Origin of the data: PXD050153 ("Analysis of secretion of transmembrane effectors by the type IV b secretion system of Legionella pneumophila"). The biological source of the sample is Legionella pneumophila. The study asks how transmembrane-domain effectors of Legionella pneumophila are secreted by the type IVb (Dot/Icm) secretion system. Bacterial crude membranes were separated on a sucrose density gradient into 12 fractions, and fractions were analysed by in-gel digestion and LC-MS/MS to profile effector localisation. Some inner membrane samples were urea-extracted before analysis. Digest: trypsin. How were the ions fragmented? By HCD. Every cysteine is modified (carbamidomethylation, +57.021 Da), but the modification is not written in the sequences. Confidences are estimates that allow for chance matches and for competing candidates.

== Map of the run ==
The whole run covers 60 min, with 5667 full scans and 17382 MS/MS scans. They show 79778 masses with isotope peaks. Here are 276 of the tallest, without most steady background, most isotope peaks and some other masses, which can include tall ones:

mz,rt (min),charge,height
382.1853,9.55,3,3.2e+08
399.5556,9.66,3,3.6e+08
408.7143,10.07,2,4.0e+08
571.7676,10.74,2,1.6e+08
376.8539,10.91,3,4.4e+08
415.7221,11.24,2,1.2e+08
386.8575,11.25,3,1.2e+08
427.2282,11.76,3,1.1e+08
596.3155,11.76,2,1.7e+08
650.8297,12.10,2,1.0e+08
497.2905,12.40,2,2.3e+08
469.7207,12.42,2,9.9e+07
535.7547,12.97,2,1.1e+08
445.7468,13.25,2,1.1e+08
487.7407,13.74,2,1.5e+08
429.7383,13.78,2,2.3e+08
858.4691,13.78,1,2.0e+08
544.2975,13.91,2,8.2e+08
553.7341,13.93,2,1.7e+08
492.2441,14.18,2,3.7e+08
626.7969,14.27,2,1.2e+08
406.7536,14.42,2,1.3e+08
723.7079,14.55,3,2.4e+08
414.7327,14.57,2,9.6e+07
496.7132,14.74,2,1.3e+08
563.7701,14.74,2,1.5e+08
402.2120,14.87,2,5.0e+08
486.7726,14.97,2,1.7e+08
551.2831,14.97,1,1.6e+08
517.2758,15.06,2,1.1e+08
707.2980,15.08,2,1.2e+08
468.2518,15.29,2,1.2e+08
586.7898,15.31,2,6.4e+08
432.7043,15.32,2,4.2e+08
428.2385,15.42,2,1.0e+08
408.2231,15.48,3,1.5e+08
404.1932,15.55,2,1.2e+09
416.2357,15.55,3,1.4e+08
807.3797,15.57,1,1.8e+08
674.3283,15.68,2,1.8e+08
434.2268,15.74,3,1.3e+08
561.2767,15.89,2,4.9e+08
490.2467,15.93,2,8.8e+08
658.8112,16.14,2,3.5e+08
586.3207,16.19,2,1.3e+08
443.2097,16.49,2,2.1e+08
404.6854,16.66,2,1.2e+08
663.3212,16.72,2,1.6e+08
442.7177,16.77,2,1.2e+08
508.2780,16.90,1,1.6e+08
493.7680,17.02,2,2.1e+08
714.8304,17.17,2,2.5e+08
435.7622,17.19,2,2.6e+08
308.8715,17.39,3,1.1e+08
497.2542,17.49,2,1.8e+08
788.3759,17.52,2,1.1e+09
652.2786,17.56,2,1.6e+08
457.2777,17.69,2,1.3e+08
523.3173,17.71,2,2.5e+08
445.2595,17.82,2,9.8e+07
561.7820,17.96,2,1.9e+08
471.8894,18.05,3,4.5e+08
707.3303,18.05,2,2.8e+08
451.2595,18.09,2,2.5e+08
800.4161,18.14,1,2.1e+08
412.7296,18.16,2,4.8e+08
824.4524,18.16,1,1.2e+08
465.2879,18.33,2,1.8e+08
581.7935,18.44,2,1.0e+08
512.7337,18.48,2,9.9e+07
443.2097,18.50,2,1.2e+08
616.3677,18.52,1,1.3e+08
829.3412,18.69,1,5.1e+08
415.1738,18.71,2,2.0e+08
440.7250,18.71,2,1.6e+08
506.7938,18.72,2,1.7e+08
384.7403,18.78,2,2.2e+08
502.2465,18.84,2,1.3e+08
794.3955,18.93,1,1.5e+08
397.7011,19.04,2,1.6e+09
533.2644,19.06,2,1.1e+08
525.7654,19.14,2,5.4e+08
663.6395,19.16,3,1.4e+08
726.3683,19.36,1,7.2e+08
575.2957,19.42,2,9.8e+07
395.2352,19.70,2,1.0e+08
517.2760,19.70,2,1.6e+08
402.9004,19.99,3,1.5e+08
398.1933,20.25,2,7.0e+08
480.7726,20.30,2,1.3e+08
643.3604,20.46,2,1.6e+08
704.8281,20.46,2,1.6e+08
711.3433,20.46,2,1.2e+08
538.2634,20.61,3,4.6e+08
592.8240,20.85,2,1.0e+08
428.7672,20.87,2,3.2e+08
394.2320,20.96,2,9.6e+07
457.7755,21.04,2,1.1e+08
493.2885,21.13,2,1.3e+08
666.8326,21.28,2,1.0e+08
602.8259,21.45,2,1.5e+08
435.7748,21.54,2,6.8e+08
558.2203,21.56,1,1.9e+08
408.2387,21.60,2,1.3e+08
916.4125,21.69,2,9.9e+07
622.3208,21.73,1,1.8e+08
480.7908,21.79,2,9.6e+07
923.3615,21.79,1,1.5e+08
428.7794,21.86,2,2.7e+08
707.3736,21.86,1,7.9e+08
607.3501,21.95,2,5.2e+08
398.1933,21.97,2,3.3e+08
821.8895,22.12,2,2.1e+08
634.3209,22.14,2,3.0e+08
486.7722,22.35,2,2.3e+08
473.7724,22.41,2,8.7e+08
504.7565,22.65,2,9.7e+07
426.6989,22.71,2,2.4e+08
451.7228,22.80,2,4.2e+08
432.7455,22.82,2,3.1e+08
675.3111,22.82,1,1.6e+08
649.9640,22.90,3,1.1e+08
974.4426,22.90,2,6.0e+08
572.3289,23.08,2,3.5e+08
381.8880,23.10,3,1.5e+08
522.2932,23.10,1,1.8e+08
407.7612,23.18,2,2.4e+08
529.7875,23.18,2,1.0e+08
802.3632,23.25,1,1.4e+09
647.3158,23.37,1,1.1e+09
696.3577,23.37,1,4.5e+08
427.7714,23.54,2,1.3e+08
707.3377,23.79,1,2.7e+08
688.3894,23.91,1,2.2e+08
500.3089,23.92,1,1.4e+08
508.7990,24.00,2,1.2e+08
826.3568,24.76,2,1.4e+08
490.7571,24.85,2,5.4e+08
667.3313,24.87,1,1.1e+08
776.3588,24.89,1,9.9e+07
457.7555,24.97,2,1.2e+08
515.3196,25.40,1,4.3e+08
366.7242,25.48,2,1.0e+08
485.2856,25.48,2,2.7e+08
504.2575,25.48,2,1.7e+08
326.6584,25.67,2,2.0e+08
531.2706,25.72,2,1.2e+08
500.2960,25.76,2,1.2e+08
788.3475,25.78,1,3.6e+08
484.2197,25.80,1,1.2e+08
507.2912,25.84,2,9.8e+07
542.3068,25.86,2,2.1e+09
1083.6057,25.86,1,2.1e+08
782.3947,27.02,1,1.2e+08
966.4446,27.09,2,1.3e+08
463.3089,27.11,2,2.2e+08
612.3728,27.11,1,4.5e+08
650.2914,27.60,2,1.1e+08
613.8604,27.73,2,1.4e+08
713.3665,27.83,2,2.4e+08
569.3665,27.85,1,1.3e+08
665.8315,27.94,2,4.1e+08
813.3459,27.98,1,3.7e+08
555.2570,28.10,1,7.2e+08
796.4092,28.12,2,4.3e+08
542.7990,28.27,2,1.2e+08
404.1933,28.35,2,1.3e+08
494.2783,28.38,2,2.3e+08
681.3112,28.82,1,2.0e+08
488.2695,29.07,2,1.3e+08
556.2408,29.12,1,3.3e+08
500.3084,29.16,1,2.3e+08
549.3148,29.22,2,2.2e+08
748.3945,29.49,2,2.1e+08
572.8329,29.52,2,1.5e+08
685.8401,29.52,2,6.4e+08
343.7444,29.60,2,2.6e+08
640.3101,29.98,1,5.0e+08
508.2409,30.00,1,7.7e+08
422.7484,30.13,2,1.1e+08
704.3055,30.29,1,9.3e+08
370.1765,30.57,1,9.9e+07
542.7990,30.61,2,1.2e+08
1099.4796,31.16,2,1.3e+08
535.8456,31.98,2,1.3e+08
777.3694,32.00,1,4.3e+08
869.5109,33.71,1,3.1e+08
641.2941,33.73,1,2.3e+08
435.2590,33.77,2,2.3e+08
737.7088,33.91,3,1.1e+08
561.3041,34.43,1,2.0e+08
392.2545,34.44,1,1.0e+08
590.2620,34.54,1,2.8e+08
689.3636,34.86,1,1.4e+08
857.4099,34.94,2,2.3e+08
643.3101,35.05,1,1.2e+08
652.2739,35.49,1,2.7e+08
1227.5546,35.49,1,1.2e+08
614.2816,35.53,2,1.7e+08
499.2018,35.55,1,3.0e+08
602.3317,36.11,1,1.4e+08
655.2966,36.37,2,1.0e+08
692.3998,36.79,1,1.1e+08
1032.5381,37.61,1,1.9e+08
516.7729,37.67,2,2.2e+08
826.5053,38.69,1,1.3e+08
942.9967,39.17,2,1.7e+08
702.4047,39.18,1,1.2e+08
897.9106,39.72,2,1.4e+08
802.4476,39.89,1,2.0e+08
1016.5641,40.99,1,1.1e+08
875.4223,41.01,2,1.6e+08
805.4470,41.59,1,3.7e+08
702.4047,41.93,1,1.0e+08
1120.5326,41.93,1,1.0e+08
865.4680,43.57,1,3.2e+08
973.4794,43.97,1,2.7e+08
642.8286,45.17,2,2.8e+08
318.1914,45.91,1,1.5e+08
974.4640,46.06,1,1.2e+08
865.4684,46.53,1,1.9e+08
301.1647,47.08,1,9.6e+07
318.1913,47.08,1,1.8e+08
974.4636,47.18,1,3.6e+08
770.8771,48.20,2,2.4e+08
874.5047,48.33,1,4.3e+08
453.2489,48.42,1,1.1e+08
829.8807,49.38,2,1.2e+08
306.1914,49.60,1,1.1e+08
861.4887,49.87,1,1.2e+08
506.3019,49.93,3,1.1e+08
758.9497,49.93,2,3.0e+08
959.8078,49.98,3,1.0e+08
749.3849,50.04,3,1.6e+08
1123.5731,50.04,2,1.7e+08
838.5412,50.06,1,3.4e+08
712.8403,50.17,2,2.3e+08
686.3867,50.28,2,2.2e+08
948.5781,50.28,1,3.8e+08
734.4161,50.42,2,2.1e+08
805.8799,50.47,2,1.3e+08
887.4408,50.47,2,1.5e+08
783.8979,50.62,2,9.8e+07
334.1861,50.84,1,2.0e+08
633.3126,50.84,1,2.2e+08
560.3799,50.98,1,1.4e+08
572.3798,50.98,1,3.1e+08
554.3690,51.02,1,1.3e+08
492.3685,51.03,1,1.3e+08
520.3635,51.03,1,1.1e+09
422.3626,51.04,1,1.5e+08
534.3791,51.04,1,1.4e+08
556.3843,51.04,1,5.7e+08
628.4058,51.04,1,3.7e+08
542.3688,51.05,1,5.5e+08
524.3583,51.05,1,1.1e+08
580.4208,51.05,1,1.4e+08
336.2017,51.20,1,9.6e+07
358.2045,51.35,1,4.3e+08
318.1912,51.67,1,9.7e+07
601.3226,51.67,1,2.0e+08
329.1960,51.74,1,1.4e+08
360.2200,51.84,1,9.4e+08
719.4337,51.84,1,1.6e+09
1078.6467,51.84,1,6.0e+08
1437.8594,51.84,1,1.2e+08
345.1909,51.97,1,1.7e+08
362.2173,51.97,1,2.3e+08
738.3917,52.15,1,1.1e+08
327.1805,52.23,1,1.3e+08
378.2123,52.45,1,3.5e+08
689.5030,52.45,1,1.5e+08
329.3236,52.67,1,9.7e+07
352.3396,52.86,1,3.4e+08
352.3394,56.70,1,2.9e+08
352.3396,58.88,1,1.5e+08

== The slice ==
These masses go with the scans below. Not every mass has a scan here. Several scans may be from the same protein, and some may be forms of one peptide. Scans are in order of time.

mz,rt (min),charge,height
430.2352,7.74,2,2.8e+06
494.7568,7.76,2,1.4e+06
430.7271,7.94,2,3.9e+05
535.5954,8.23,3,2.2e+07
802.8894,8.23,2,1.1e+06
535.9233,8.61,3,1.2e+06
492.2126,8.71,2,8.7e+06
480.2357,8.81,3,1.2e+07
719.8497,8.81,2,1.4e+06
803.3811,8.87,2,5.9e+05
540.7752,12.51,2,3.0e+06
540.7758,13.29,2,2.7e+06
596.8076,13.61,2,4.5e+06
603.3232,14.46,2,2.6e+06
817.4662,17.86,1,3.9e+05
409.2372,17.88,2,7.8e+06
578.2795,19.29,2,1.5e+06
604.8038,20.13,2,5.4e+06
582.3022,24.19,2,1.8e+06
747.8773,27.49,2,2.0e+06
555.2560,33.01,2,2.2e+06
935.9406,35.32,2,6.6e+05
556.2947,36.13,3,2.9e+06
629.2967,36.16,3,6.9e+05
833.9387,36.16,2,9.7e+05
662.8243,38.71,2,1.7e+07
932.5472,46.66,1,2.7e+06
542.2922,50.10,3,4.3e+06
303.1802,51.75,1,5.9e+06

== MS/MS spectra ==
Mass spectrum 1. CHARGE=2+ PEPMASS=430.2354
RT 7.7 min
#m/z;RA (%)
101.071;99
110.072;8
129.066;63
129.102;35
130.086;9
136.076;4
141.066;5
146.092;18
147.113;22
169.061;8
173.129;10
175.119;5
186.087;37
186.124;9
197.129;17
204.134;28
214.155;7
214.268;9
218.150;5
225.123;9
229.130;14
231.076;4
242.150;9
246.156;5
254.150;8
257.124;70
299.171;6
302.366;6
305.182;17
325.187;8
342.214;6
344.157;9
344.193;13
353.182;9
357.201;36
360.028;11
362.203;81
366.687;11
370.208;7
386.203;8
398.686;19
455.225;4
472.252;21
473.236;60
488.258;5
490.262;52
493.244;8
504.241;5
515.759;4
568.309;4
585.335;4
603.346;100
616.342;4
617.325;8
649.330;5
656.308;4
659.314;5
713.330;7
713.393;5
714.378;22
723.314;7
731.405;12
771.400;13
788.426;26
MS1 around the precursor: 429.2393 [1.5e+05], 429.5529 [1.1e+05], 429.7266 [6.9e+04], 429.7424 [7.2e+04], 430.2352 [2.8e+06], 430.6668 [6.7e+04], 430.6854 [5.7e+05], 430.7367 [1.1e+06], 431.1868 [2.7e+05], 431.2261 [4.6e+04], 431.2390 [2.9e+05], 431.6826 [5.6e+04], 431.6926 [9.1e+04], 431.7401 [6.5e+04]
Suggested sequence: AGQIQGTGK
Estimated probability: 0.99
Other possibilities: none in contention
Interpreted peaks: 101.071 a2, 129.066 b2, 129.102 y1-H2O, 130.086 y1-NH3, 147.113 y1, 186.087 internal GQ, 186.124 y2-H2O, 204.134 y2, 214.155 internal QI-CO, 229.130 a3, 242.150 internal QI, 257.124 b3, 299.171 internal GQI, 305.182 y3, 342.214 a4, 344.157 internal QGTG, 344.193 y4-H2O, 353.182 b4-NH3, 357.201 y7-H2O 2+, 362.203 y4, 370.208 b4, 386.203 y8-NH3 2+, 472.252 y5-H2O, 473.236 y5-NH3, 490.262 y5, 585.335 y6-H2O, 603.346 y6, 713.393 y7-H2O, 714.378 y7-NH3, 731.405 y7, 771.400 y8-NH3, 788.426 y8

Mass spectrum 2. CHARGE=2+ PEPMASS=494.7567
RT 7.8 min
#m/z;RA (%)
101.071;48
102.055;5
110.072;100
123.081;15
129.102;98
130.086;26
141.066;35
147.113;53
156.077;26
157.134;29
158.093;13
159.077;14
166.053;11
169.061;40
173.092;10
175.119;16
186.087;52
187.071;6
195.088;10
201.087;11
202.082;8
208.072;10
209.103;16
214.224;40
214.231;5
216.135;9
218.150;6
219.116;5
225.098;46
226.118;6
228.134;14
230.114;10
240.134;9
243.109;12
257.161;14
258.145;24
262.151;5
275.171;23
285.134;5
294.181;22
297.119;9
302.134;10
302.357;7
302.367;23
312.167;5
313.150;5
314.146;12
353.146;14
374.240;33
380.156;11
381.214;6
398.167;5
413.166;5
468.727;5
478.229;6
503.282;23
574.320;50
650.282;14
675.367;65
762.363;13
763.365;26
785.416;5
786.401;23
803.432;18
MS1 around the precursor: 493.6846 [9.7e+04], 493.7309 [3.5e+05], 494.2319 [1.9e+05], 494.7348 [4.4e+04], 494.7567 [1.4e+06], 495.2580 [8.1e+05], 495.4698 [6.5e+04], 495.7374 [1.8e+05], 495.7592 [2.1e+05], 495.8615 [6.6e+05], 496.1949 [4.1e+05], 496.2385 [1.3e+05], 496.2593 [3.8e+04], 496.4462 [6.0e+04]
Suggested sequence: ANQTAEVQK
Estimated probability: 0.99
Other possibilities: none in contention
Interpreted peaks: 101.071 Imm-Q, 102.055 Imm-E, 129.102 y1-H2O, 130.086 y1-NH3, 147.113 y1, 158.093 a2, 169.061 b2-NH3, 186.087 b2, 257.161 y2-H2O, 258.145 y2-NH3, 275.171 y2, 297.119 b3-NH3, 302.134 internal TAE, 314.146 b3, 374.240 y3, 398.167 b4-NH3, 503.282 y4, 574.320 y5, 675.367 y6, 785.416 y7-H2O, 786.401 y7-NH3, 803.432 y7

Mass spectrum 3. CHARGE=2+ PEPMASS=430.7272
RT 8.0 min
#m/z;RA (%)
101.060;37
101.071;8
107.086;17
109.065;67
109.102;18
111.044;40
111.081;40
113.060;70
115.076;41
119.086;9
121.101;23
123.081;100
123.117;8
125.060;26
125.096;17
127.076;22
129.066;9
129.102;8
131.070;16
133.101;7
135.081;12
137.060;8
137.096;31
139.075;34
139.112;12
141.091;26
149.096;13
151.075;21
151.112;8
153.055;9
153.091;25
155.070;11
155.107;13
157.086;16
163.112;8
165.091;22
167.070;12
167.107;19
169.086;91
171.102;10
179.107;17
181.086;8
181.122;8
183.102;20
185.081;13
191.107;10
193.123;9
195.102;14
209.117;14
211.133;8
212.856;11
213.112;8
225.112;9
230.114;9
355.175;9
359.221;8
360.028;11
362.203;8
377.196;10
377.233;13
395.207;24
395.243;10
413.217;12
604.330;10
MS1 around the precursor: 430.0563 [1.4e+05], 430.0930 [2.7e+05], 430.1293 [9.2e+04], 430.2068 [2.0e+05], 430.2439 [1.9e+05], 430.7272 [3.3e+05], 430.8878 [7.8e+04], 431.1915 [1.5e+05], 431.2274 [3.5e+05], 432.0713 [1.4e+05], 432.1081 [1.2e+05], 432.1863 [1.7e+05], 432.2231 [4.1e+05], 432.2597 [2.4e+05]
Suggested sequence: AGQIQ[Deamidated]GTGK
Estimated probability: 0.35
Other possibilities: none in contention
Interpreted peaks: 101.071 a2, 129.066 b2, 129.102 y1-H2O, 362.203 y4, 395.207 y8 2+, 604.330 y6

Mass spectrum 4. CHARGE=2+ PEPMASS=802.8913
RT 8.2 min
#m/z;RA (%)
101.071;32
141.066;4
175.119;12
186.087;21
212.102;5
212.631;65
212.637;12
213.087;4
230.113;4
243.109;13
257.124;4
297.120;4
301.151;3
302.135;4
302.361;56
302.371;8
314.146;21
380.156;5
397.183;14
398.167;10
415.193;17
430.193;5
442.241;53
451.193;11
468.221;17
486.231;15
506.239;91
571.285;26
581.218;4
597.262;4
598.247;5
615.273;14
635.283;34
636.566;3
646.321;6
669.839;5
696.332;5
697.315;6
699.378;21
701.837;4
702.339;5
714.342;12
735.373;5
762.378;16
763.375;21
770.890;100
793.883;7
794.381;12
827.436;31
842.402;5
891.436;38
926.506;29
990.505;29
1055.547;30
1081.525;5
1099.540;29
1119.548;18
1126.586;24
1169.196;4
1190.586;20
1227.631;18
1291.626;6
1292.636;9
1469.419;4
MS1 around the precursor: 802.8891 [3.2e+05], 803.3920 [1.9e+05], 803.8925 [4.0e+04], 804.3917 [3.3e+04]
Compared with scan 2, the neutral mass is about 616.27 Da heavier. Shared peaks include scan 2's b2 and b3. Moved by the same mass: scan 2's y1 to 763.375 (y6 here), y2 to 891.436 (y7 here), y3 to 990.505 (y8 here), y4 to 1119.548 (y9 here), y5 to 1190.586 (y10 here).
Suggested sequence: ANQTAEVQKEPSM[Oxidation]R
Estimated probability: 0.99
Other possibilities: none in contention
Interpreted peaks: 101.071 Imm-Q, 175.119 y1, 186.087 b2, 212.102 internal QT-H2O, 230.113 internal QT, 243.109 internal NQ, 297.120 b3-NH3, 301.151 internal QTA, 302.135 internal TAE, 314.146 b3, 397.183 b4-H2O, 398.167 b4-NH3, 415.193 b4, 430.193 internal QTAE, 442.241 y4-CH4SO, 468.221 b5-H2O, 486.231 b5, 506.239 y4, 571.285 y5-CH4SO, 597.262 b6-H2O, 598.247 b6-NH3, 615.273 b6, 635.283 y5, 646.321 y11 2+, 696.332 b7-H2O, 697.315 b7-NH3, 699.378 y6-CH4SO, 701.837 y12-NH3 2+, 702.339 y12-NH3 2+ M+1, 714.342 b7, 763.375 y6, 770.890 prec-CH4SO 2+, 793.883 prec-H2O 2+, 794.381 prec-NH3 2+, 827.436 y7-CH4SO, 842.402 b8, 891.436 y7, 926.506 y8-CH4SO, 990.505 y8, 1055.547 y9-CH4SO, 1081.525 b10-H2O, 1099.540 b10, 1119.548 y9, 1126.586 y10-CH4SO, 1190.586 y10, 1227.631 y11-CH4SO, 1291.626 y11, 1292.636 y11 M+1

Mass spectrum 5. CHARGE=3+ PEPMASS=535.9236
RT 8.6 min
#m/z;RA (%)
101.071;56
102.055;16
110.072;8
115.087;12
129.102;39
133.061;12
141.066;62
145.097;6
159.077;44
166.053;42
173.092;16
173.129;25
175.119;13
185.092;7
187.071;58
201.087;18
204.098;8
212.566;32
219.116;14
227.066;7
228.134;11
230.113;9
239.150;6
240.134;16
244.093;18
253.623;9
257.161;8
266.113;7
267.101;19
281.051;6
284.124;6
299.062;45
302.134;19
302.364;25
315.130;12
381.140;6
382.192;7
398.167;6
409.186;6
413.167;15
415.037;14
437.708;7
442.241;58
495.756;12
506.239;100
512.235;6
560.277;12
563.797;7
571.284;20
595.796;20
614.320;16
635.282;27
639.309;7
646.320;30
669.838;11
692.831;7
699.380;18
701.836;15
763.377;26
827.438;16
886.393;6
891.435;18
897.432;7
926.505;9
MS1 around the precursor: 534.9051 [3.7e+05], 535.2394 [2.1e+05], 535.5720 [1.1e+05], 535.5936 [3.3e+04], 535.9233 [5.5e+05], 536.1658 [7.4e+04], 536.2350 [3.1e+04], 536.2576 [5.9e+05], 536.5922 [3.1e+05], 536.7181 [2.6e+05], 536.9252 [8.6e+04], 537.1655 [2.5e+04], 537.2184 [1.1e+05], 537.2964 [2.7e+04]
Compared with scan 4, this peptide measures about 0.98 Da heavier. The peaks in common include scan 4's y1, y4, y5, y6, y7 and y11 2+. Shifted by that mass: that scan's b2 to 187.071, b3 to 315.130.
Suggested sequence: AN[Deamidated]QTAEVQKEPSM[Oxidation]R
Estimated probability: 0.95
Other possibilities: none in contention
Interpreted peaks: 101.071 Imm-Q, 102.055 Imm-E, 159.077 a2, 175.119 y1, 187.071 b2, 253.623 y4 2+, 284.124 internal TAE-H2O, 302.134 internal TAE, 315.130 b3, 382.192 y6 2+, 398.167 b4-H2O, 409.186 y3, 437.708 y7-NH3 2+, 442.241 y4-CH4SO, 495.756 y8 2+, 506.239 y4, 560.277 y9 2+, 563.797 y10-CH4SO 2+, 571.284 y5-CH4SO, 595.796 y10 2+, 614.320 y11-CH4SO 2+, 635.282 y5, 646.320 y11 2+, 699.380 y6-CH4SO, 701.836 y12-NH3 2+, 763.377 y6, 827.438 y7-CH4SO, 891.435 y7, 926.505 y8-CH4SO

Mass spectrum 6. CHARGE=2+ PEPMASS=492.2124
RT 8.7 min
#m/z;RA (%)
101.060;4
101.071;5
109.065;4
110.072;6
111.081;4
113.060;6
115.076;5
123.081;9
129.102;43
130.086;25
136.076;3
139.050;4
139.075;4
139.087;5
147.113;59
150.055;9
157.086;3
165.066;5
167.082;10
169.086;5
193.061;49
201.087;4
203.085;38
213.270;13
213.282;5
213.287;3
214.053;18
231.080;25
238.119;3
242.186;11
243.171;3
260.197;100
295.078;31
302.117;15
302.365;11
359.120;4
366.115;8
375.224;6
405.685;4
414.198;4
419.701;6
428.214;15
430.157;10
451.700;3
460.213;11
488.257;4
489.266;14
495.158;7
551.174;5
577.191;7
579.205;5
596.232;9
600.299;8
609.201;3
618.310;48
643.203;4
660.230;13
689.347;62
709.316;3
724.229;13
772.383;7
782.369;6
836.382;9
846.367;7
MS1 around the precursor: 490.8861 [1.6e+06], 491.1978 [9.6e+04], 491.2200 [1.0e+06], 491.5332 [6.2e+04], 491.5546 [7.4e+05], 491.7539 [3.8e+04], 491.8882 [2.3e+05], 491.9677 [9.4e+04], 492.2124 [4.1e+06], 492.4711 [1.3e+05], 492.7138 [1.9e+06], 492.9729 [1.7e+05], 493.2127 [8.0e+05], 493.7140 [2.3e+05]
Suggested sequence: M[Oxidation]M[Oxidation]AENDLK
Estimated probability: 0.99
Other possibilities: none in contention
Interpreted peaks: 129.102 y1-H2O, 130.086 y1-NH3, 147.113 y1, 201.087 internal AE, 231.080 b2-CH4SO, 242.186 y2-H2O, 243.171 y2-NH3, 260.197 y2, 295.078 b2, 302.117 b3-CH4SO, 359.120 internal END, 366.115 b3, 375.224 y3, 430.157 internal AEND, 460.213 prec-CH4SO 2+, 489.266 y4, 495.158 b4, 600.299 y5-H2O, 609.201 b5, 618.310 y5, 660.230 b6-CH4SO, 689.347 y6, 724.229 b6, 772.383 y7-CH4SO, 836.382 y7

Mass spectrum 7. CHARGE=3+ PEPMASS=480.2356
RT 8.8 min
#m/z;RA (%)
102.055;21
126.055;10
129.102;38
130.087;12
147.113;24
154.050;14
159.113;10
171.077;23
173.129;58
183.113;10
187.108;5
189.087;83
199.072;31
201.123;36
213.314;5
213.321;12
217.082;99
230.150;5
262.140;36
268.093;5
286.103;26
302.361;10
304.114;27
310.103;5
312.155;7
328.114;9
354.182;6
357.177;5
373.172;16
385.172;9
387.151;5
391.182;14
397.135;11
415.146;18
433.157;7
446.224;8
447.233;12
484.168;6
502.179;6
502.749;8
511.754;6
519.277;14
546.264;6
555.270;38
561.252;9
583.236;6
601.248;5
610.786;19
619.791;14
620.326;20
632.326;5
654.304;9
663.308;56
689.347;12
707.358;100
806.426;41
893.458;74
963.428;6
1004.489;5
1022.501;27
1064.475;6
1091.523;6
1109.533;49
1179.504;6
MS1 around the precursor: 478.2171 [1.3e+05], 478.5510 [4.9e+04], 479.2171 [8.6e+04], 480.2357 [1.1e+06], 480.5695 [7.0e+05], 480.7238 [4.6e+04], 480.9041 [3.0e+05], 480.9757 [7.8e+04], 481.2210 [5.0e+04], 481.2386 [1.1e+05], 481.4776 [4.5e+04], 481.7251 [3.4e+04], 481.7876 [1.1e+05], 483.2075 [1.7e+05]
Suggested sequence: ISESESVSTKEDK
Estimated probability: 0.99
Other possibilities: none in contention
Interpreted peaks: 102.055 Imm-E, 129.102 y1-H2O, 130.087 y1-NH3, 147.113 y1, 159.113 internal SV-CO, 171.077 internal ST-H2O, 173.129 a2, 183.113 b2-H2O, 187.108 internal SV, 189.087 internal ST, 199.072 internal SE-H2O, 201.123 b2, 217.082 internal SE, 230.150 internal TK, 262.140 y2, 286.103 internal SES-H2O, 304.114 internal SES, 312.155 b3-H2O, 354.182 y6 2+, 373.172 y3-H2O, 391.182 y3, 433.157 internal SESE, 446.224 internal STKE, 447.233 y8 2+, 502.749 y9-H2O 2+, 511.754 y9 2+, 519.277 y4, 546.264 y10-H2O 2+, 555.270 y10 2+, 610.786 y11-H2O 2+, 619.791 y11 2+, 620.326 y5, 654.304 y12-H2O 2+, 663.308 y12 2+, 689.347 y6-H2O, 707.358 y6, 806.426 y7, 893.458 y8, 1004.489 y9-H2O, 1022.501 y9, 1091.523 y10-H2O, 1109.533 y10

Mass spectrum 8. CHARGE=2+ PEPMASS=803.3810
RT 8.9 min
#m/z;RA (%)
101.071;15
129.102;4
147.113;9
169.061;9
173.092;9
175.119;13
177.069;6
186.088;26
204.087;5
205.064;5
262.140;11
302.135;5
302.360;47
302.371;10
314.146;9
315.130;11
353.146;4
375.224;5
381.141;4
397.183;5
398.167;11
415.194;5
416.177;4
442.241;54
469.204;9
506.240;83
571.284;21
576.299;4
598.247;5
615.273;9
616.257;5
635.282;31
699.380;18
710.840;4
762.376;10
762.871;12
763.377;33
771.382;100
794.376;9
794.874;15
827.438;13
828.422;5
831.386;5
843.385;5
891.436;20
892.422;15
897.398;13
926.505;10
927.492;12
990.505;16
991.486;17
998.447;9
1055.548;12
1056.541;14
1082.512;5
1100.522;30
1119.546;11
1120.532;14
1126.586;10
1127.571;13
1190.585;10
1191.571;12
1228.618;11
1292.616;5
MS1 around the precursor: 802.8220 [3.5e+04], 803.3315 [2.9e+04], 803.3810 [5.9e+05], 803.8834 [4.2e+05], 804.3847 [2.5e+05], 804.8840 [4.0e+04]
Same neutral mass as scan 5, in a different charge state and at about the same time. A modification may sit on another residue here, which would move the fragments between the two sites. Shared peaks include that scan's y1, y4, y5 and y6.
Suggested sequence: ANQTAEVQ[Deamidated]KEPSM[Oxidation]R
Estimated probability: 0.90
Other possibilities: none in contention
Interpreted peaks: 101.071 Imm-Q, 169.061 b2-NH3, 173.092 internal TA, 175.119 y1, 186.088 b2, 302.135 internal TAE, 314.146 b3, 397.183 b4-H2O, 398.167 b4-NH3, 415.194 b4, 442.241 y4-CH4SO, 469.204 b5-NH3, 506.240 y4, 571.284 y5-CH4SO, 598.247 b6-NH3, 615.273 b6, 635.282 y5, 699.380 y6-CH4SO, 710.840 y12 2+, 763.377 y6, 771.382 prec-CH4SO 2+, 794.376 prec-H2O 2+, 794.874 prec-NH3 2+, 828.422 y7-CH4SO, 843.385 b8, 892.422 y7, 927.492 y8-CH4SO, 991.486 y8, 1082.512 b10-H2O, 1100.522 b10, 1120.532 y9, 1127.571 y10-CH4SO, 1191.571 y10, 1228.618 y11-CH4SO, 1292.616 y11

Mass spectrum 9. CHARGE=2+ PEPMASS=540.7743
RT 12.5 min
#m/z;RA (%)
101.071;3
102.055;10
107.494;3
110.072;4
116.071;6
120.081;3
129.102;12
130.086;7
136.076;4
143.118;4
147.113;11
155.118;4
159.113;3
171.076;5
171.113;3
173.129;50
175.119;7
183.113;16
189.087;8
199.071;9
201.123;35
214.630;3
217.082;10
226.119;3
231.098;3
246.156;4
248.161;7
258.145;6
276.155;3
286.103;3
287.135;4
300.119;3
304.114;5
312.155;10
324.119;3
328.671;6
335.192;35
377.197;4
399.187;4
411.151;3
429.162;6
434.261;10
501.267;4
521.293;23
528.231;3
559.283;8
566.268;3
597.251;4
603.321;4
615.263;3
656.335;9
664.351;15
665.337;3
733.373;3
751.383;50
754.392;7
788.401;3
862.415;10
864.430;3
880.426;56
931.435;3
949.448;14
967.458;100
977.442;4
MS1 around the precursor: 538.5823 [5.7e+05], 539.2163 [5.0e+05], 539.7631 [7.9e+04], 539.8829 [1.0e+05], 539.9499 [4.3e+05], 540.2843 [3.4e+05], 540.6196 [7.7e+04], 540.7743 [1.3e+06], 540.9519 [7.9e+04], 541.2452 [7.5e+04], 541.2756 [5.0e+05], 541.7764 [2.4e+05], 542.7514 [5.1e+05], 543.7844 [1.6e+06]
Relative to scan 7, this peptide measures about 358.15 Da lighter. Recurring here: scan 7's b2 and y1. Moved by the same mass: scan 7's y9 to 664.351 (y6 here), y10 to 751.383 (y7 here).
Suggested sequence: ISESE[Methyl]SVSTK
Estimated probability: 0.90
Other possibilities: none in contention
Interpreted peaks: 102.055 Imm-E, 129.102 y1-H2O, 130.086 y1-NH3, 147.113 y1, 171.076 internal ST-H2O, 173.129 a2, 183.113 b2-H2O, 189.087 internal ST, 199.071 internal SE-H2O, 201.123 b2, 217.082 internal SE, 231.098 internal SE[Methyl], 248.161 y2, 286.103 internal SES-H2O, 304.114 internal SES, 312.155 b3-H2O, 335.192 y3, 399.187 b4-H2O, 434.261 y4, 521.293 y5, 664.351 y6, 733.373 y7-H2O, 751.383 y7, 862.415 y8-H2O, 880.426 y8, 949.448 y9-H2O, 967.458 y9

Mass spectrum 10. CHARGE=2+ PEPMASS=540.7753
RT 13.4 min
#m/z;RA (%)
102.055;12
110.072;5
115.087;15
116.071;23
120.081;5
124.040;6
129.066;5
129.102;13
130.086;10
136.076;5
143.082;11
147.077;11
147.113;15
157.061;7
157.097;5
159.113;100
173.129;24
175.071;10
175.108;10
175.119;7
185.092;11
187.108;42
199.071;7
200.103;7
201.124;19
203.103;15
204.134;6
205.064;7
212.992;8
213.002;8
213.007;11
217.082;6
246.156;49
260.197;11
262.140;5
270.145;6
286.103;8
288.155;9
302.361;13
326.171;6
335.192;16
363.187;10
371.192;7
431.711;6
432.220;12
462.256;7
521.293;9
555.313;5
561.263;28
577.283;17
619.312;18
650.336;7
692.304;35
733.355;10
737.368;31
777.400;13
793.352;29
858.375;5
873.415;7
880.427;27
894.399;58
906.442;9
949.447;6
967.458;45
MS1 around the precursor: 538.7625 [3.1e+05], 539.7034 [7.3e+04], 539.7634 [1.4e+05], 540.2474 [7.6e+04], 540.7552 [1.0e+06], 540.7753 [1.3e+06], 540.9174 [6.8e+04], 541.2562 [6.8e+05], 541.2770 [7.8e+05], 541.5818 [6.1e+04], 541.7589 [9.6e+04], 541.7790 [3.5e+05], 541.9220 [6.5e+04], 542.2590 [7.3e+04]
The same precursor as scan 9. A modification may sit on another residue here, which would move the fragments between the two sites. The peaks in common include scan 9's b2, y1, y3, y5, y8 and y9.
Suggested sequence: ISE[Methyl]SESVSTK
Estimated probability: 0.90
Other possibilities: none in contention
Interpreted peaks: 102.055 Imm-E, 129.102 y1-H2O, 130.086 y1-NH3, 147.113 y1, 173.129 a2, 201.124 b2, 270.145 internal VST-H2O, 288.155 internal VST, 326.171 b3-H2O, 335.192 y3, 431.711 y8-H2O 2+, 521.293 y5, 650.336 y6, 737.368 y7, 880.427 y8, 949.447 y9-H2O, 967.458 y9

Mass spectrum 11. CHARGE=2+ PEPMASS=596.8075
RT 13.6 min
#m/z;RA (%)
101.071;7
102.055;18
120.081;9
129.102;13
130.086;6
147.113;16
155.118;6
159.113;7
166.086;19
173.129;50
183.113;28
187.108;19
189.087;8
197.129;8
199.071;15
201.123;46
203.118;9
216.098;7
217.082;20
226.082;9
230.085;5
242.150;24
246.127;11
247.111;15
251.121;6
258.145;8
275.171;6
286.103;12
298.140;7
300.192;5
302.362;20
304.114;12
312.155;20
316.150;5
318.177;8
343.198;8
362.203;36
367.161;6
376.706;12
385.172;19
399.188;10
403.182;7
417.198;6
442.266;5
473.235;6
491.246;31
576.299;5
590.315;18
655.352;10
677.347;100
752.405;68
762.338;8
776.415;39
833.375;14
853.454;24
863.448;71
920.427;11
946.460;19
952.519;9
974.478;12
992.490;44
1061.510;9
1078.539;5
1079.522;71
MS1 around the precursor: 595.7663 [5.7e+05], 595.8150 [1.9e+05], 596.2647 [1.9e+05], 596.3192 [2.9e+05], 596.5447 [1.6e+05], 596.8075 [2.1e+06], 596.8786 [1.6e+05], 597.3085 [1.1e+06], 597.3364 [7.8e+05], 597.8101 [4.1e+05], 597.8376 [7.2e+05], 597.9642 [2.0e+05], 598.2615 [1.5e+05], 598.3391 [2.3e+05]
Suggested sequence: ISQ[Deamidated]SVSVESQK
Estimated probability: 0.99
Other possibilities: none in contention
Interpreted peaks: 101.071 Imm-Q, 102.055 Imm-E, 129.102 y1-H2O, 130.086 y1-NH3, 147.113 y1, 159.113 internal SV-CO, 173.129 a2, 183.113 b2-H2O, 187.108 internal SV, 189.087 internal SQ[Deamidated]-CO, 199.071 internal SQ[Deamidated]-H2O, 201.123 b2, 216.098 internal SQ, 217.082 internal SQ[Deamidated], 258.145 y2-NH3, 275.171 y2, 286.103 internal SQ[Deamidated]S-H2O, 298.140 internal Q[Deamidated]SV-H2O, 304.114 internal SQ[Deamidated]S, 312.155 b3-H2O, 316.150 internal Q[Deamidated]SV, 362.203 y3, 399.188 b4-H2O, 403.182 internal SQ[Deamidated]SV, 417.198 b4, 473.235 y4-H2O, 491.246 y4, 590.315 y5, 677.347 y6, 776.415 y7, 863.448 y8, 974.478 y9-H2O, 992.490 y9, 1061.510 y10-H2O, 1079.522 y10

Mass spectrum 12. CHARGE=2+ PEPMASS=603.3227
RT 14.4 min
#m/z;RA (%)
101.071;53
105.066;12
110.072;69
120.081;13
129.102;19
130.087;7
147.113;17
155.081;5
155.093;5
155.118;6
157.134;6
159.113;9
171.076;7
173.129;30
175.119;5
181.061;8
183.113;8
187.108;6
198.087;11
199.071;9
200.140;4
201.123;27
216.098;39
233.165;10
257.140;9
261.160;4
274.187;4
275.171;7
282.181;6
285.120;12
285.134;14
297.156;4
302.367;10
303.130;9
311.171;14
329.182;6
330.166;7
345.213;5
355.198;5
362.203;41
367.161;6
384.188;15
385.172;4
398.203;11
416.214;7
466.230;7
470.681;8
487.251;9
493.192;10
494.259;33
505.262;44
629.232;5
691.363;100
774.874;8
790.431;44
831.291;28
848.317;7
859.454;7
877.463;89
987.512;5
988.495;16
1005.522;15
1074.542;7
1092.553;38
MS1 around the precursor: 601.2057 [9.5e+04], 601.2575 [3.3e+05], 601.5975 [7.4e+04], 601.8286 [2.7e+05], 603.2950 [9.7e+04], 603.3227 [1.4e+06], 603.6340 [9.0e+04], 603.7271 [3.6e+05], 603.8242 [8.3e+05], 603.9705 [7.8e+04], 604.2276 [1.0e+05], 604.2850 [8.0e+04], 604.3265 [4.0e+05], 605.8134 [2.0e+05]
Compared with scan 11, this peptide measures about 13.03 Da heavier. Shared peaks include scan 11's b2, y1, y2 and y3. Moved by the same mass: scan 11's y9 to 1005.522, y10 to 1092.553.
Suggested sequence: ISQSVSVE[Methyl]SQK
Estimated probability: 0.90
Other possibilities: none in contention
Interpreted peaks: 101.071 Imm-Q, 129.102 y1-H2O, 130.087 y1-NH3, 147.113 y1, 159.113 internal SV-CO, 173.129 a2, 183.113 b2-H2O, 187.108 internal SV, 198.087 internal SQ-H2O, 201.123 b2, 216.098 internal SQ, 275.171 y2, 285.120 internal SQS-H2O, 303.130 internal SQS, 311.171 b3-H2O, 329.182 b3, 330.166 internal SVE[Methyl], 362.203 y3, 398.203 b4-H2O, 416.214 b4, 487.251 y4-H2O, 494.259 y9-H2O 2+, 505.262 y4, 691.363 y6, 790.431 y7, 859.454 y8-H2O, 877.463 y8, 987.512 y9-H2O, 988.495 y9-NH3, 1005.522 y9, 1074.542 y10-H2O, 1092.553 y10

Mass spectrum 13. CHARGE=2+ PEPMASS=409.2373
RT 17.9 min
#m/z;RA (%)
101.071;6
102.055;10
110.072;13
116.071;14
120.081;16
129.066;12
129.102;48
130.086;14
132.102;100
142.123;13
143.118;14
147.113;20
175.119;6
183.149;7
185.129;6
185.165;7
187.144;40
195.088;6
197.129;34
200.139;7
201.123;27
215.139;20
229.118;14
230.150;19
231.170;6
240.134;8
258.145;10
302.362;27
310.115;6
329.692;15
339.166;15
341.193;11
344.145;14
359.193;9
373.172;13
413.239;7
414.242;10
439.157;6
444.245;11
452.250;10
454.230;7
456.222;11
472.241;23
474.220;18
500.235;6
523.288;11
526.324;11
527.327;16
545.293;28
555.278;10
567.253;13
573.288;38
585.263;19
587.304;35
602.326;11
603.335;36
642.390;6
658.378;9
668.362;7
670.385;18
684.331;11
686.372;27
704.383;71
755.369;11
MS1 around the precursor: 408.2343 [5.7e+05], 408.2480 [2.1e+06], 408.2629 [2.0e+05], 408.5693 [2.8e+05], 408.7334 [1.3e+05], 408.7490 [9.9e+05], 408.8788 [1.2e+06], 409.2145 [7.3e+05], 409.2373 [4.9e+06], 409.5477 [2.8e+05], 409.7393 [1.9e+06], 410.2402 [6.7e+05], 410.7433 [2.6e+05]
Suggested sequence: ITKEDVL
Estimated probability: 0.85
Other possibilities: none in contention
Interpreted peaks: 102.055 Imm-E, 132.102 y1, 187.144 a2, 197.129 b2-H2O, 215.139 b2, 231.170 y2, 344.145 internal EDV, 359.193 internal TKE, 373.172 internal KED, 472.241 internal KEDV, 474.220 internal TKED, 587.304 b5, 603.335 y5, 658.378 a6, 668.362 b6-H2O, 686.372 b6, 704.383 y6

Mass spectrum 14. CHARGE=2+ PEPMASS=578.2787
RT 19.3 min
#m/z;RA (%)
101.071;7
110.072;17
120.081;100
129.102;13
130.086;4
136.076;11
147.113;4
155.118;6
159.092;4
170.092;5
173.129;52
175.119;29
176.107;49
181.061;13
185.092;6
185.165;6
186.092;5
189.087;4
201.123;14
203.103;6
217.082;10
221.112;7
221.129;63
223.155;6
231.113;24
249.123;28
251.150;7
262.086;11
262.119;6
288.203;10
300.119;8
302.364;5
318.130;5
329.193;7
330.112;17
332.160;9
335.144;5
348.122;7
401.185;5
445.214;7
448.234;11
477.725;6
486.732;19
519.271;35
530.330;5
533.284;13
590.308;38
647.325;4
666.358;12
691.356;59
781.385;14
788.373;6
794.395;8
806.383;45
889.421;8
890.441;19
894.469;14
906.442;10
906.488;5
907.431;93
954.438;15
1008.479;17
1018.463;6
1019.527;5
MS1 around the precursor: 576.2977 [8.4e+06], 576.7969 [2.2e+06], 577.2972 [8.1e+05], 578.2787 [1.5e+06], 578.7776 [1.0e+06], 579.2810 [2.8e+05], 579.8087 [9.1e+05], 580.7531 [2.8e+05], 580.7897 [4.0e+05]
Suggested sequence: FTTDTAACLR
Estimated probability: 0.99
Other possibilities: none in contention
Interpreted peaks: 120.081 Imm-F, 175.119 y1, 185.092 internal TT-H2O, 189.087 internal TD-CO, 203.103 internal TT, 217.082 internal TD, 221.129 a2, 231.113 b2-H2O, 249.123 b2, 288.203 y2, 300.119 internal TTD-H2O, 318.130 internal TTD, 332.160 b3-H2O, 445.214 y8-H2O 2+, 448.234 y3, 519.271 y4, 590.308 y5, 691.356 y6, 788.373 y7-H2O, 806.383 y7, 889.421 y8-H2O, 907.431 y8, 1008.479 y9

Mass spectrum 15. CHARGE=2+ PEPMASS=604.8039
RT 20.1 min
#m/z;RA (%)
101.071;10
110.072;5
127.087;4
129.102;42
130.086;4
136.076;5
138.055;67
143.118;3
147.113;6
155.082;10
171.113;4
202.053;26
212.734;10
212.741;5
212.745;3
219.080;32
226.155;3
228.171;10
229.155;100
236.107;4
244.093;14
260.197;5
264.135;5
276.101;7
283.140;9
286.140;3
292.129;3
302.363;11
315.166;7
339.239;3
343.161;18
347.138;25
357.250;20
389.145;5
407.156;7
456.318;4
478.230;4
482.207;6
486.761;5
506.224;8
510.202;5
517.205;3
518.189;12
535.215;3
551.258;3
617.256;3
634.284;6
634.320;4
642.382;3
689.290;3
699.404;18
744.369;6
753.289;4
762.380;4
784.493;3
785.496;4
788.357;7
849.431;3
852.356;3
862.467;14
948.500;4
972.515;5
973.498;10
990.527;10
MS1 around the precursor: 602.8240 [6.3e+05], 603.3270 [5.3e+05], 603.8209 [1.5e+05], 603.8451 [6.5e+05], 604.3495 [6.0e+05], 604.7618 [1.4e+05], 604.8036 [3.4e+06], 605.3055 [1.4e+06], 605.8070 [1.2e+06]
Suggested sequence: AM[Oxidation]QYGGEVKPL
Estimated probability: 0.99
Other possibilities: none in contention
Interpreted peaks: 101.071 Imm-Q, 136.076 Imm-Y, 155.082 b2-CH4SO, 219.080 b2, 226.155 internal KP, 228.171 internal VK, 229.155 y2, 244.093 internal GGE, 264.135 internal QY-CO, 276.101 internal M[Oxidation]Q, 283.140 b3-CH4SO, 286.140 internal GEV, 292.129 internal QY, 339.239 y3-H2O, 343.161 internal GGEV, 347.138 b3, 357.250 y3, 407.156 internal YGGE, 456.318 y4, 482.207 a4, 486.761 y9-H2O 2+, 510.202 b4, 642.382 y6, 689.290 b7-CH4SO, 699.404 y7, 753.289 b7, 788.357 b8-CH4SO, 852.356 b8, 862.467 y8, 972.515 y9-H2O, 973.498 y9-NH3, 990.527 y9

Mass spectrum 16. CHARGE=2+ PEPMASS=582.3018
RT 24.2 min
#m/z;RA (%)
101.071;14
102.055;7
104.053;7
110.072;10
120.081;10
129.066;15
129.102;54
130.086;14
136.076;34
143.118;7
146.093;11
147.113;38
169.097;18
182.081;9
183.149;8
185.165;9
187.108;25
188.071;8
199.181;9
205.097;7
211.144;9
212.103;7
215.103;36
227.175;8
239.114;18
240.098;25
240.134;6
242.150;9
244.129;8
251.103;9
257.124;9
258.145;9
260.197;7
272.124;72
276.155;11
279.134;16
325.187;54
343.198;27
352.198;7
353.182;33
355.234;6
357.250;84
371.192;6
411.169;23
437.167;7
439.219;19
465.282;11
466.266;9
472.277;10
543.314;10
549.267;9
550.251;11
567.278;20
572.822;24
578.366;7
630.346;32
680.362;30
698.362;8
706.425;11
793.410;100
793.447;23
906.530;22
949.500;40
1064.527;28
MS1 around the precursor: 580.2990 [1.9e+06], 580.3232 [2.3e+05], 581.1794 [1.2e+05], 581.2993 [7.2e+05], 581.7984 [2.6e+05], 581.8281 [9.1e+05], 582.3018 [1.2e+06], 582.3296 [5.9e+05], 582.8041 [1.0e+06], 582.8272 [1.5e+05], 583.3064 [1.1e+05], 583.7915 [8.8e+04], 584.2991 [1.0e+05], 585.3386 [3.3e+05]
Suggested sequence: VDGVYSADPLK
Estimated probability: 0.99
Other possibilities: none in contention
Interpreted peaks: 129.102 y1-H2O, 130.086 y1-NH3, 136.076 Imm-Y, 147.113 y1, 183.149 internal PL-CO, 187.108 a2, 211.144 internal PL, 215.103 b2, 244.129 a3, 251.103 internal YS, 260.197 y2, 272.124 b3, 343.198 a4, 353.182 b4-H2O, 357.250 y3, 371.192 b4, 437.167 internal YSAD, 472.277 y4, 543.314 y5, 630.346 y6, 793.410 y7, 949.500 y9, 1064.527 y10

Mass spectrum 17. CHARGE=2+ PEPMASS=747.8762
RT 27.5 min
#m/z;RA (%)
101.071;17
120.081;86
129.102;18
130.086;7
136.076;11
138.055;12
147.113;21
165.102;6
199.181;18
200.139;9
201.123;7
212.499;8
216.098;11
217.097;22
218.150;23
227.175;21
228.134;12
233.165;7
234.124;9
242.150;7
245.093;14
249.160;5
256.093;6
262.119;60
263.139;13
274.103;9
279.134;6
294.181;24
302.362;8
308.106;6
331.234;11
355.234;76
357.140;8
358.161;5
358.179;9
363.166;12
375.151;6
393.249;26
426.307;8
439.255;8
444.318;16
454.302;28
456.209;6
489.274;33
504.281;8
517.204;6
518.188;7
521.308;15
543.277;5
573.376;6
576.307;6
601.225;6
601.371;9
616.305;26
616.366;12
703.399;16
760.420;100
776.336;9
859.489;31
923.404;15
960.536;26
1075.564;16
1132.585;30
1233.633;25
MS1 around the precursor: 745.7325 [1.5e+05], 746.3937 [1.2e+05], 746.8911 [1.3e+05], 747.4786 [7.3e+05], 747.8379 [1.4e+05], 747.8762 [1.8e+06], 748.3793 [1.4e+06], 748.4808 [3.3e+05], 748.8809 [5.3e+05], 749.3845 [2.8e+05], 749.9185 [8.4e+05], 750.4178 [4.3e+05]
Suggested sequence: FNTGDTVGSGDLLAK
Estimated probability: 0.99
Other possibilities: none in contention
Interpreted peaks: 120.081 Imm-F, 129.102 y1-H2O, 130.086 y1-NH3, 147.113 y1, 199.181 internal LL-CO, 200.139 y2-H2O, 201.123 y2-NH3, 216.098 internal NT, 218.150 y2, 227.175 internal LL, 234.124 a2, 245.093 b2-NH3, 256.093 internal TGD-H2O, 262.119 b2, 274.103 internal TGD, 331.234 y3, 363.166 b3, 375.151 internal TGDT, 426.307 y4-H2O, 444.318 y4, 517.204 b5-H2O, 518.188 b5-NH3, 616.366 y6, 703.399 y7, 760.420 y8, 859.489 y9, 960.536 y10, 1075.564 y11, 1132.585 y12, 1233.633 y13

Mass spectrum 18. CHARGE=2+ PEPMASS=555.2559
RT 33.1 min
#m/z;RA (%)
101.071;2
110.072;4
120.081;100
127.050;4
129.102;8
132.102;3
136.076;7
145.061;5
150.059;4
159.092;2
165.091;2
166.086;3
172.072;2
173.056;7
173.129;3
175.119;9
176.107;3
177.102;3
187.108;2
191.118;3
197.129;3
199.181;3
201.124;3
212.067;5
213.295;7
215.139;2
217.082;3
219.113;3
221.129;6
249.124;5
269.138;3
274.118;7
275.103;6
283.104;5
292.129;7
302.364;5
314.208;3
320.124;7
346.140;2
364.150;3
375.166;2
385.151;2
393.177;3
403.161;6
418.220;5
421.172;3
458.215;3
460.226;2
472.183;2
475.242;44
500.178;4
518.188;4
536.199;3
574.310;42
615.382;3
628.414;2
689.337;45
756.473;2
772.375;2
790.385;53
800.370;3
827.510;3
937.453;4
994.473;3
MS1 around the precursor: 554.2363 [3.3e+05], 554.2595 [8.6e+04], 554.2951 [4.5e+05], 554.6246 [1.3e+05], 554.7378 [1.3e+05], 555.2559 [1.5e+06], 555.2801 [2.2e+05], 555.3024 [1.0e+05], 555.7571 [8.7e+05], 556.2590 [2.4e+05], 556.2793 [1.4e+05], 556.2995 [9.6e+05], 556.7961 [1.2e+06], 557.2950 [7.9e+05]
Suggested sequence: unassigned

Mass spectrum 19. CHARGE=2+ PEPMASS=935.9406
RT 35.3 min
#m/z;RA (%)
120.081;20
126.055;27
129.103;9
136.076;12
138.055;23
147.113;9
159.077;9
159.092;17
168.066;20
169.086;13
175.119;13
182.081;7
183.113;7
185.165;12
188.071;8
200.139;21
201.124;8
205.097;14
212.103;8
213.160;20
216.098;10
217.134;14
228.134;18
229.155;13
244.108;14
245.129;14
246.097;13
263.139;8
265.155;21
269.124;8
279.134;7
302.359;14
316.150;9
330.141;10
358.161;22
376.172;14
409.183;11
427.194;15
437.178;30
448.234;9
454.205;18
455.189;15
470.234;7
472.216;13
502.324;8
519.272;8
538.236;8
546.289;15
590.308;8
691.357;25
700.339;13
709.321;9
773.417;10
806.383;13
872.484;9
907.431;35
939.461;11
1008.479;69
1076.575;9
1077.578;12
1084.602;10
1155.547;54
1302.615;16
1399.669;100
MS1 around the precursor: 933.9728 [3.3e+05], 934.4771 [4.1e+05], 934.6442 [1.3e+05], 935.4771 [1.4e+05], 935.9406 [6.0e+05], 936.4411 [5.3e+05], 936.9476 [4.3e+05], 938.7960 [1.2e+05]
Against scan 14, this peptide measures about 715.32 Da heavier. Shared peaks include scan 14's y1, y3, y4, y5, y6, y7, y8 and y9.
Suggested sequence: AAGTGNPFFTTDTAACLR
Estimated probability: 0.99
Other possibilities: none in contention
Interpreted peaks: 120.081 Imm-F, 159.077 internal GT, 175.119 y1, 212.103 internal NP, 216.098 internal GTG, 217.134 internal PF-CO, 245.129 internal PF, 269.124 internal GNP, 330.141 internal GTGN, 448.234 y3, 454.205 b6-H2O, 455.189 b6-NH3, 472.216 b6, 519.272 y4, 590.308 y5, 691.357 y6, 700.339 y12 2+, 709.321 internal PFFTTD, 806.383 y7, 907.431 y8, 1008.479 y9, 1155.547 y10, 1302.615 y11, 1399.669 y12

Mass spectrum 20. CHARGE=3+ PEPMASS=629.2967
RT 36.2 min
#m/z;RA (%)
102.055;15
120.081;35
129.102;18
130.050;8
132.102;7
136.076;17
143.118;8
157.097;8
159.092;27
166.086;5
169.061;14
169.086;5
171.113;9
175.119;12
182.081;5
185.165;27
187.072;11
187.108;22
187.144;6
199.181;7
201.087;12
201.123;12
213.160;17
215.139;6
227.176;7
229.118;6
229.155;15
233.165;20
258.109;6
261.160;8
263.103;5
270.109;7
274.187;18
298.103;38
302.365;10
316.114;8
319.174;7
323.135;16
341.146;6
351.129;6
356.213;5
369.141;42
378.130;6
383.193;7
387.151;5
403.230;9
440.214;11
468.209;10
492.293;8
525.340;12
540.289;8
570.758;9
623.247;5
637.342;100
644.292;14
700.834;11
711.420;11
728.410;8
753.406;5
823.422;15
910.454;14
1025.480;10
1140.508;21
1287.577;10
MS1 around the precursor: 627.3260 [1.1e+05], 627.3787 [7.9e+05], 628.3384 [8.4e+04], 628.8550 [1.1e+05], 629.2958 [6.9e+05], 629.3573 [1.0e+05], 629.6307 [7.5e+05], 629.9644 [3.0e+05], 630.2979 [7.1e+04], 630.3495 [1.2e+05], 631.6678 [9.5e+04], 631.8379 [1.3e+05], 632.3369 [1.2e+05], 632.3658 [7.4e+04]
Suggested sequence: EGEAVLFDDSWPHEVR
Estimated probability: 0.99
Other possibilities: none in contention
Interpreted peaks: 102.055 a1, 120.081 Imm-F, 143.118 internal AV-CO, 159.092 Imm-W, 169.061 b2-H2O, 171.113 internal AV, 175.119 y1, 185.165 internal VL-CO, 187.072 b2, 201.087 internal EA, 201.123 internal EV-CO, 213.160 internal VL, 229.118 internal EV, 233.165 internal LF-CO, 258.109 internal GEA, 261.160 internal LF, 263.103 internal FD, 274.187 y2, 298.103 b3-H2O, 316.114 b3, 319.174 y5 2+, 369.141 b4-H2O, 378.130 internal FDD, 387.151 b4, 403.230 y3, 468.209 b5-H2O, 540.289 y4, 570.758 y9 2+, 637.342 y5, 644.292 y10 2+, 700.834 y11 2+, 823.422 y6, 910.454 y7, 1025.480 y8, 1140.508 y9, 1287.577 y10

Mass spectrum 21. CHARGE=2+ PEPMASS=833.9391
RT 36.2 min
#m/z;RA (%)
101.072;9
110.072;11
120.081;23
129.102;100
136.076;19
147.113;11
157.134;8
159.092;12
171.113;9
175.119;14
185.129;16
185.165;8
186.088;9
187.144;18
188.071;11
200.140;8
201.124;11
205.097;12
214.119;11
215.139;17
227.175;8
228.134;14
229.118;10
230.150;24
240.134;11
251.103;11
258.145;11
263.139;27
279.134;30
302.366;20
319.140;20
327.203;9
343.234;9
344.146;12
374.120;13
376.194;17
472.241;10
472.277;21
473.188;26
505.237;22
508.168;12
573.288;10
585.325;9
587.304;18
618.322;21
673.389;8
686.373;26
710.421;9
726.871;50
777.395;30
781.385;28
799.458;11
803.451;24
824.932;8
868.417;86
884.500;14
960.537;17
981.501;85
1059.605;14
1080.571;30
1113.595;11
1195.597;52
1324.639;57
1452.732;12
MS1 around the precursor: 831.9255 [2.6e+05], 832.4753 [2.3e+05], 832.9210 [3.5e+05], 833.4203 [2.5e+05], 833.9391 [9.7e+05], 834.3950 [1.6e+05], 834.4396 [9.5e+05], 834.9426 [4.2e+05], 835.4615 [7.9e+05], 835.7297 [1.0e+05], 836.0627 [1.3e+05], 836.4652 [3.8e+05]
Relative to scan 13, this peptide measures about 849.40 Da heavier. Shared peaks include that scan's b2, b5 and b6. Shifted by that mass: scan 13's y1 to 981.501 (y8 here), y2 to 1080.571 (y9 here), y5 to 1452.732 (y12 here).
Suggested sequence: ITKEDVLSYIESNR
Estimated probability: 0.99
Other possibilities: none in contention
Interpreted peaks: 136.076 Imm-Y, 175.119 y1, 187.144 a2, 201.124 internal LS, 215.139 b2, 230.150 internal TK, 240.134 internal KE-H2O, 251.103 internal SY, 258.145 internal KE, 343.234 b3, 344.146 internal EDV, 376.194 y3, 472.241 internal KEDV, 472.277 b4, 505.237 y4, 587.304 b5, 618.322 y5, 686.373 b6, 726.871 y12 2+, 777.395 y13 2+, 781.385 y6, 799.458 b7, 824.932 prec-H2O 2+, 868.417 y7, 981.501 y8, 1080.571 y9, 1195.597 y10, 1324.639 y11, 1452.732 y12

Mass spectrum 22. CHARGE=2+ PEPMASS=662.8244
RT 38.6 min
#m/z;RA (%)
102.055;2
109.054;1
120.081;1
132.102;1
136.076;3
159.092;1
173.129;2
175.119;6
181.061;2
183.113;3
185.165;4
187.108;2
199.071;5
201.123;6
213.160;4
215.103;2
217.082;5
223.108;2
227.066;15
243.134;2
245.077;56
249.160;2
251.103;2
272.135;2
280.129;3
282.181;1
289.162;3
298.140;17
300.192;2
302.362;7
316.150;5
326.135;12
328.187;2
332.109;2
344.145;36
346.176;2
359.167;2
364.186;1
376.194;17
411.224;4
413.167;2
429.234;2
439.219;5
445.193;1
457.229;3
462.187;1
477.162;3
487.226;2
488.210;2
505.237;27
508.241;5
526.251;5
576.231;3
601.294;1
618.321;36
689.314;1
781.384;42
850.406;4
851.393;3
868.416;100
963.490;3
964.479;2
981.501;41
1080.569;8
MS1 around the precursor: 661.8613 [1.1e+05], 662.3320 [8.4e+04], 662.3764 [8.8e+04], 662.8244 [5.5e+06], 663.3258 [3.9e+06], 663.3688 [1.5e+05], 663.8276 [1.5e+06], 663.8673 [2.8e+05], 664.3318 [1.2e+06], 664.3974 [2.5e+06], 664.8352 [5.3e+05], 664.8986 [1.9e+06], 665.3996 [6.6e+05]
Against scan 21, this peptide measures about 342.23 Da lighter. Shared peaks include scan 21's y1, y3, y4, y5, y6, y7, y8 and y9. Shifted by that mass: that scan's b5 to 245.077 (b2 here), b6 to 344.145 (b3 here), b7 to 457.229 (b4 here).
Suggested sequence: EDVLSYIESNR
Estimated probability: 0.99
Other possibilities: none in contention
Interpreted peaks: 102.055 a1, 136.076 Imm-Y, 173.129 internal LS-CO, 175.119 y1, 183.113 internal LS-H2O, 185.165 internal VL-CO, 187.108 internal DV-CO, 201.123 internal LS, 213.160 internal VL, 215.103 internal DV, 217.082 a2, 223.108 internal SY-CO, 227.066 b2-H2O, 243.134 internal IE, 245.077 b2, 251.103 internal SY, 272.135 y2-NH3, 282.181 internal VLS-H2O, 289.162 y2, 300.192 internal VLS, 316.150 a3, 326.135 b3-H2O, 328.187 internal DVL, 344.145 b3, 346.176 internal LSY-H2O, 359.167 y3-NH3, 364.186 internal LSY, 376.194 y3, 429.234 a4, 439.219 b4-H2O, 457.229 b4, 487.226 y4-H2O, 488.210 y4-NH3, 505.237 y4, 526.251 b5-H2O, 601.294 y5-NH3, 618.321 y5, 689.314 b6-H2O, 781.384 y6, 850.406 y7-H2O, 851.393 y7-NH3, 868.416 y7, 963.490 y8-H2O, 964.479 y8-NH3, 981.501 y8, 1080.569 y9

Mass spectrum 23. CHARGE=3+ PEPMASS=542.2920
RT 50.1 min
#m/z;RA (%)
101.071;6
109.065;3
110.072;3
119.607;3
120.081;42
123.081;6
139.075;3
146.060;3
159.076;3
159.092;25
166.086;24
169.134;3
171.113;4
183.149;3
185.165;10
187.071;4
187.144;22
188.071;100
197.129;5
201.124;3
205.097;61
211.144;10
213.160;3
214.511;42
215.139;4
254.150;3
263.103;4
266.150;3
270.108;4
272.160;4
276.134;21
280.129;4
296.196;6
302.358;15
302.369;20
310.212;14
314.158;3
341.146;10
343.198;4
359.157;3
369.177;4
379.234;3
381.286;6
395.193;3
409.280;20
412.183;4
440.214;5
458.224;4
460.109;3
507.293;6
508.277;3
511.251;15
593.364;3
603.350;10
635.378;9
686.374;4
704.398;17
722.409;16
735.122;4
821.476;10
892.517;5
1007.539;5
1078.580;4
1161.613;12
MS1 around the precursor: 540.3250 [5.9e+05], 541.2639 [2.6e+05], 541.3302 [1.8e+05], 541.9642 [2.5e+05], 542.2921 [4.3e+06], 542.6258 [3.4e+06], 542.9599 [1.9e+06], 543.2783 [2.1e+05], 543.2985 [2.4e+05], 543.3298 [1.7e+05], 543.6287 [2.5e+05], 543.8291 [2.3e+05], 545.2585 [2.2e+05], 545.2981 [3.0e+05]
Suggested sequence: VPVLPESVADATVAAW
Estimated probability: 0.99
Other possibilities: none in contention
Interpreted peaks: 159.092 Imm-W, 169.134 a2, 197.129 b2, 205.097 y1, 254.150 internal ATV-H2O, 272.160 internal ATV, 276.134 y2, 296.196 b3, 310.212 internal PVL, 343.198 internal ATVA, 359.157 internal ADAT, 381.286 a4, 409.280 b4, 635.378 b6, 704.398 b7-H2O, 722.409 b7, 821.476 b8, 892.517 b9, 1007.539 b10, 1078.580 b11, 1161.613 b12-H2O

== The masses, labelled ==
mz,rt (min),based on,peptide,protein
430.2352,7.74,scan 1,AGQIQGTGK,sucB
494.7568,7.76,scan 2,ANQTAEVQK,sucB
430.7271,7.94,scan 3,AGQIQ[Deamidated]GTGK (only a guess),"sucB, if the peptide is right"
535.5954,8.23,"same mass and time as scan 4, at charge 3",ANQTAEVQKEPSM[Oxidation]R,sucB
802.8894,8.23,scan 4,ANQTAEVQKEPSM[Oxidation]R,sucB
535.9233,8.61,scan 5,AN[Deamidated]QTAEVQKEPSM[Oxidation]R,sucB
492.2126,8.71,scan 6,M[Oxidation]M[Oxidation]AENDLK,sucB
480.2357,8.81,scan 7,ISESESVSTKEDK,sucB
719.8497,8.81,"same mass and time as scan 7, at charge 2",ISESESVSTKEDK,sucB
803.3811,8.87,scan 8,ANQTAEVQ[Deamidated]KEPSM[Oxidation]R,sucB
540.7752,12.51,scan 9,ISESE[Methyl]SVSTK,sucB
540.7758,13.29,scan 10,ISE[Methyl]SESVSTK,sucB
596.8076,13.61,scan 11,ISQ[Deamidated]SVSVESQK,sucB
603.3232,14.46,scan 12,ISQSVSVE[Methyl]SQK,sucB
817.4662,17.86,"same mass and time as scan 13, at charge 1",ITKEDVL,sucB
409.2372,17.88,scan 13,ITKEDVL,sucB
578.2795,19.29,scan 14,FTTDTAACLR,pyrH
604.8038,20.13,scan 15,AM[Oxidation]QYGGEVKPL,Aspartyl/asparaginyl beta-hydroxylase domain-containing protein (A0A2S6EXJ3)
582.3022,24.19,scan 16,VDGVYSADPLK,pyrH
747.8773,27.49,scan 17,FNTGDTVGSGDLLAK,sucB
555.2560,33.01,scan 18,not assigned,-
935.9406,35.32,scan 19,AAGTGNPFFTTDTAACLR,pyrH
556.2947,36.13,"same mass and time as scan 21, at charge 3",ITKEDVLSYIESNR,sucB
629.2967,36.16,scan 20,EGEAVLFDDSWPHEVR,Aspartyl/asparaginyl beta-hydroxylase domain-containing protein (A0A2S6EXJ3)
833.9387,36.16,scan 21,ITKEDVLSYIESNR,sucB
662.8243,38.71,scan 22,EDVLSYIESNR,sucB
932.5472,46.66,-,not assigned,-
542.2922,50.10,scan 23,VPVLPESVADATVAAW,sucB
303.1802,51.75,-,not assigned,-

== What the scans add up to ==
- Scans 1, 2, 4, 5, 6, 7, 8, 9, 10, 11, 12, 13, 17, 21, 22 and 23: 12 peptides of Dihydrolipoyllysine-residue succinyltransferase component of 2-oxoglutarate dehydrogenase complex (sucB, Q5ZY40). These scans cover residues 7-22, 61-86, 101-113, 122-138, 142-155 and 158-171 of its 409 residues. Scan 3 may belong here too.
- Scans 14, 16 and 19: 3 peptides of Uridylate kinase (pyrH, Q5ZUT0). These scans cover residues 137-154 and 169-179 of its 247 residues.
- Scans 15 and 20: 2 peptides of Aspartyl/asparaginyl beta-hydroxylase domain-containing protein (C3928_12660, A0A2S6EXJ3). These scans cover residues 166-181 and 227-237 of its 239 residues.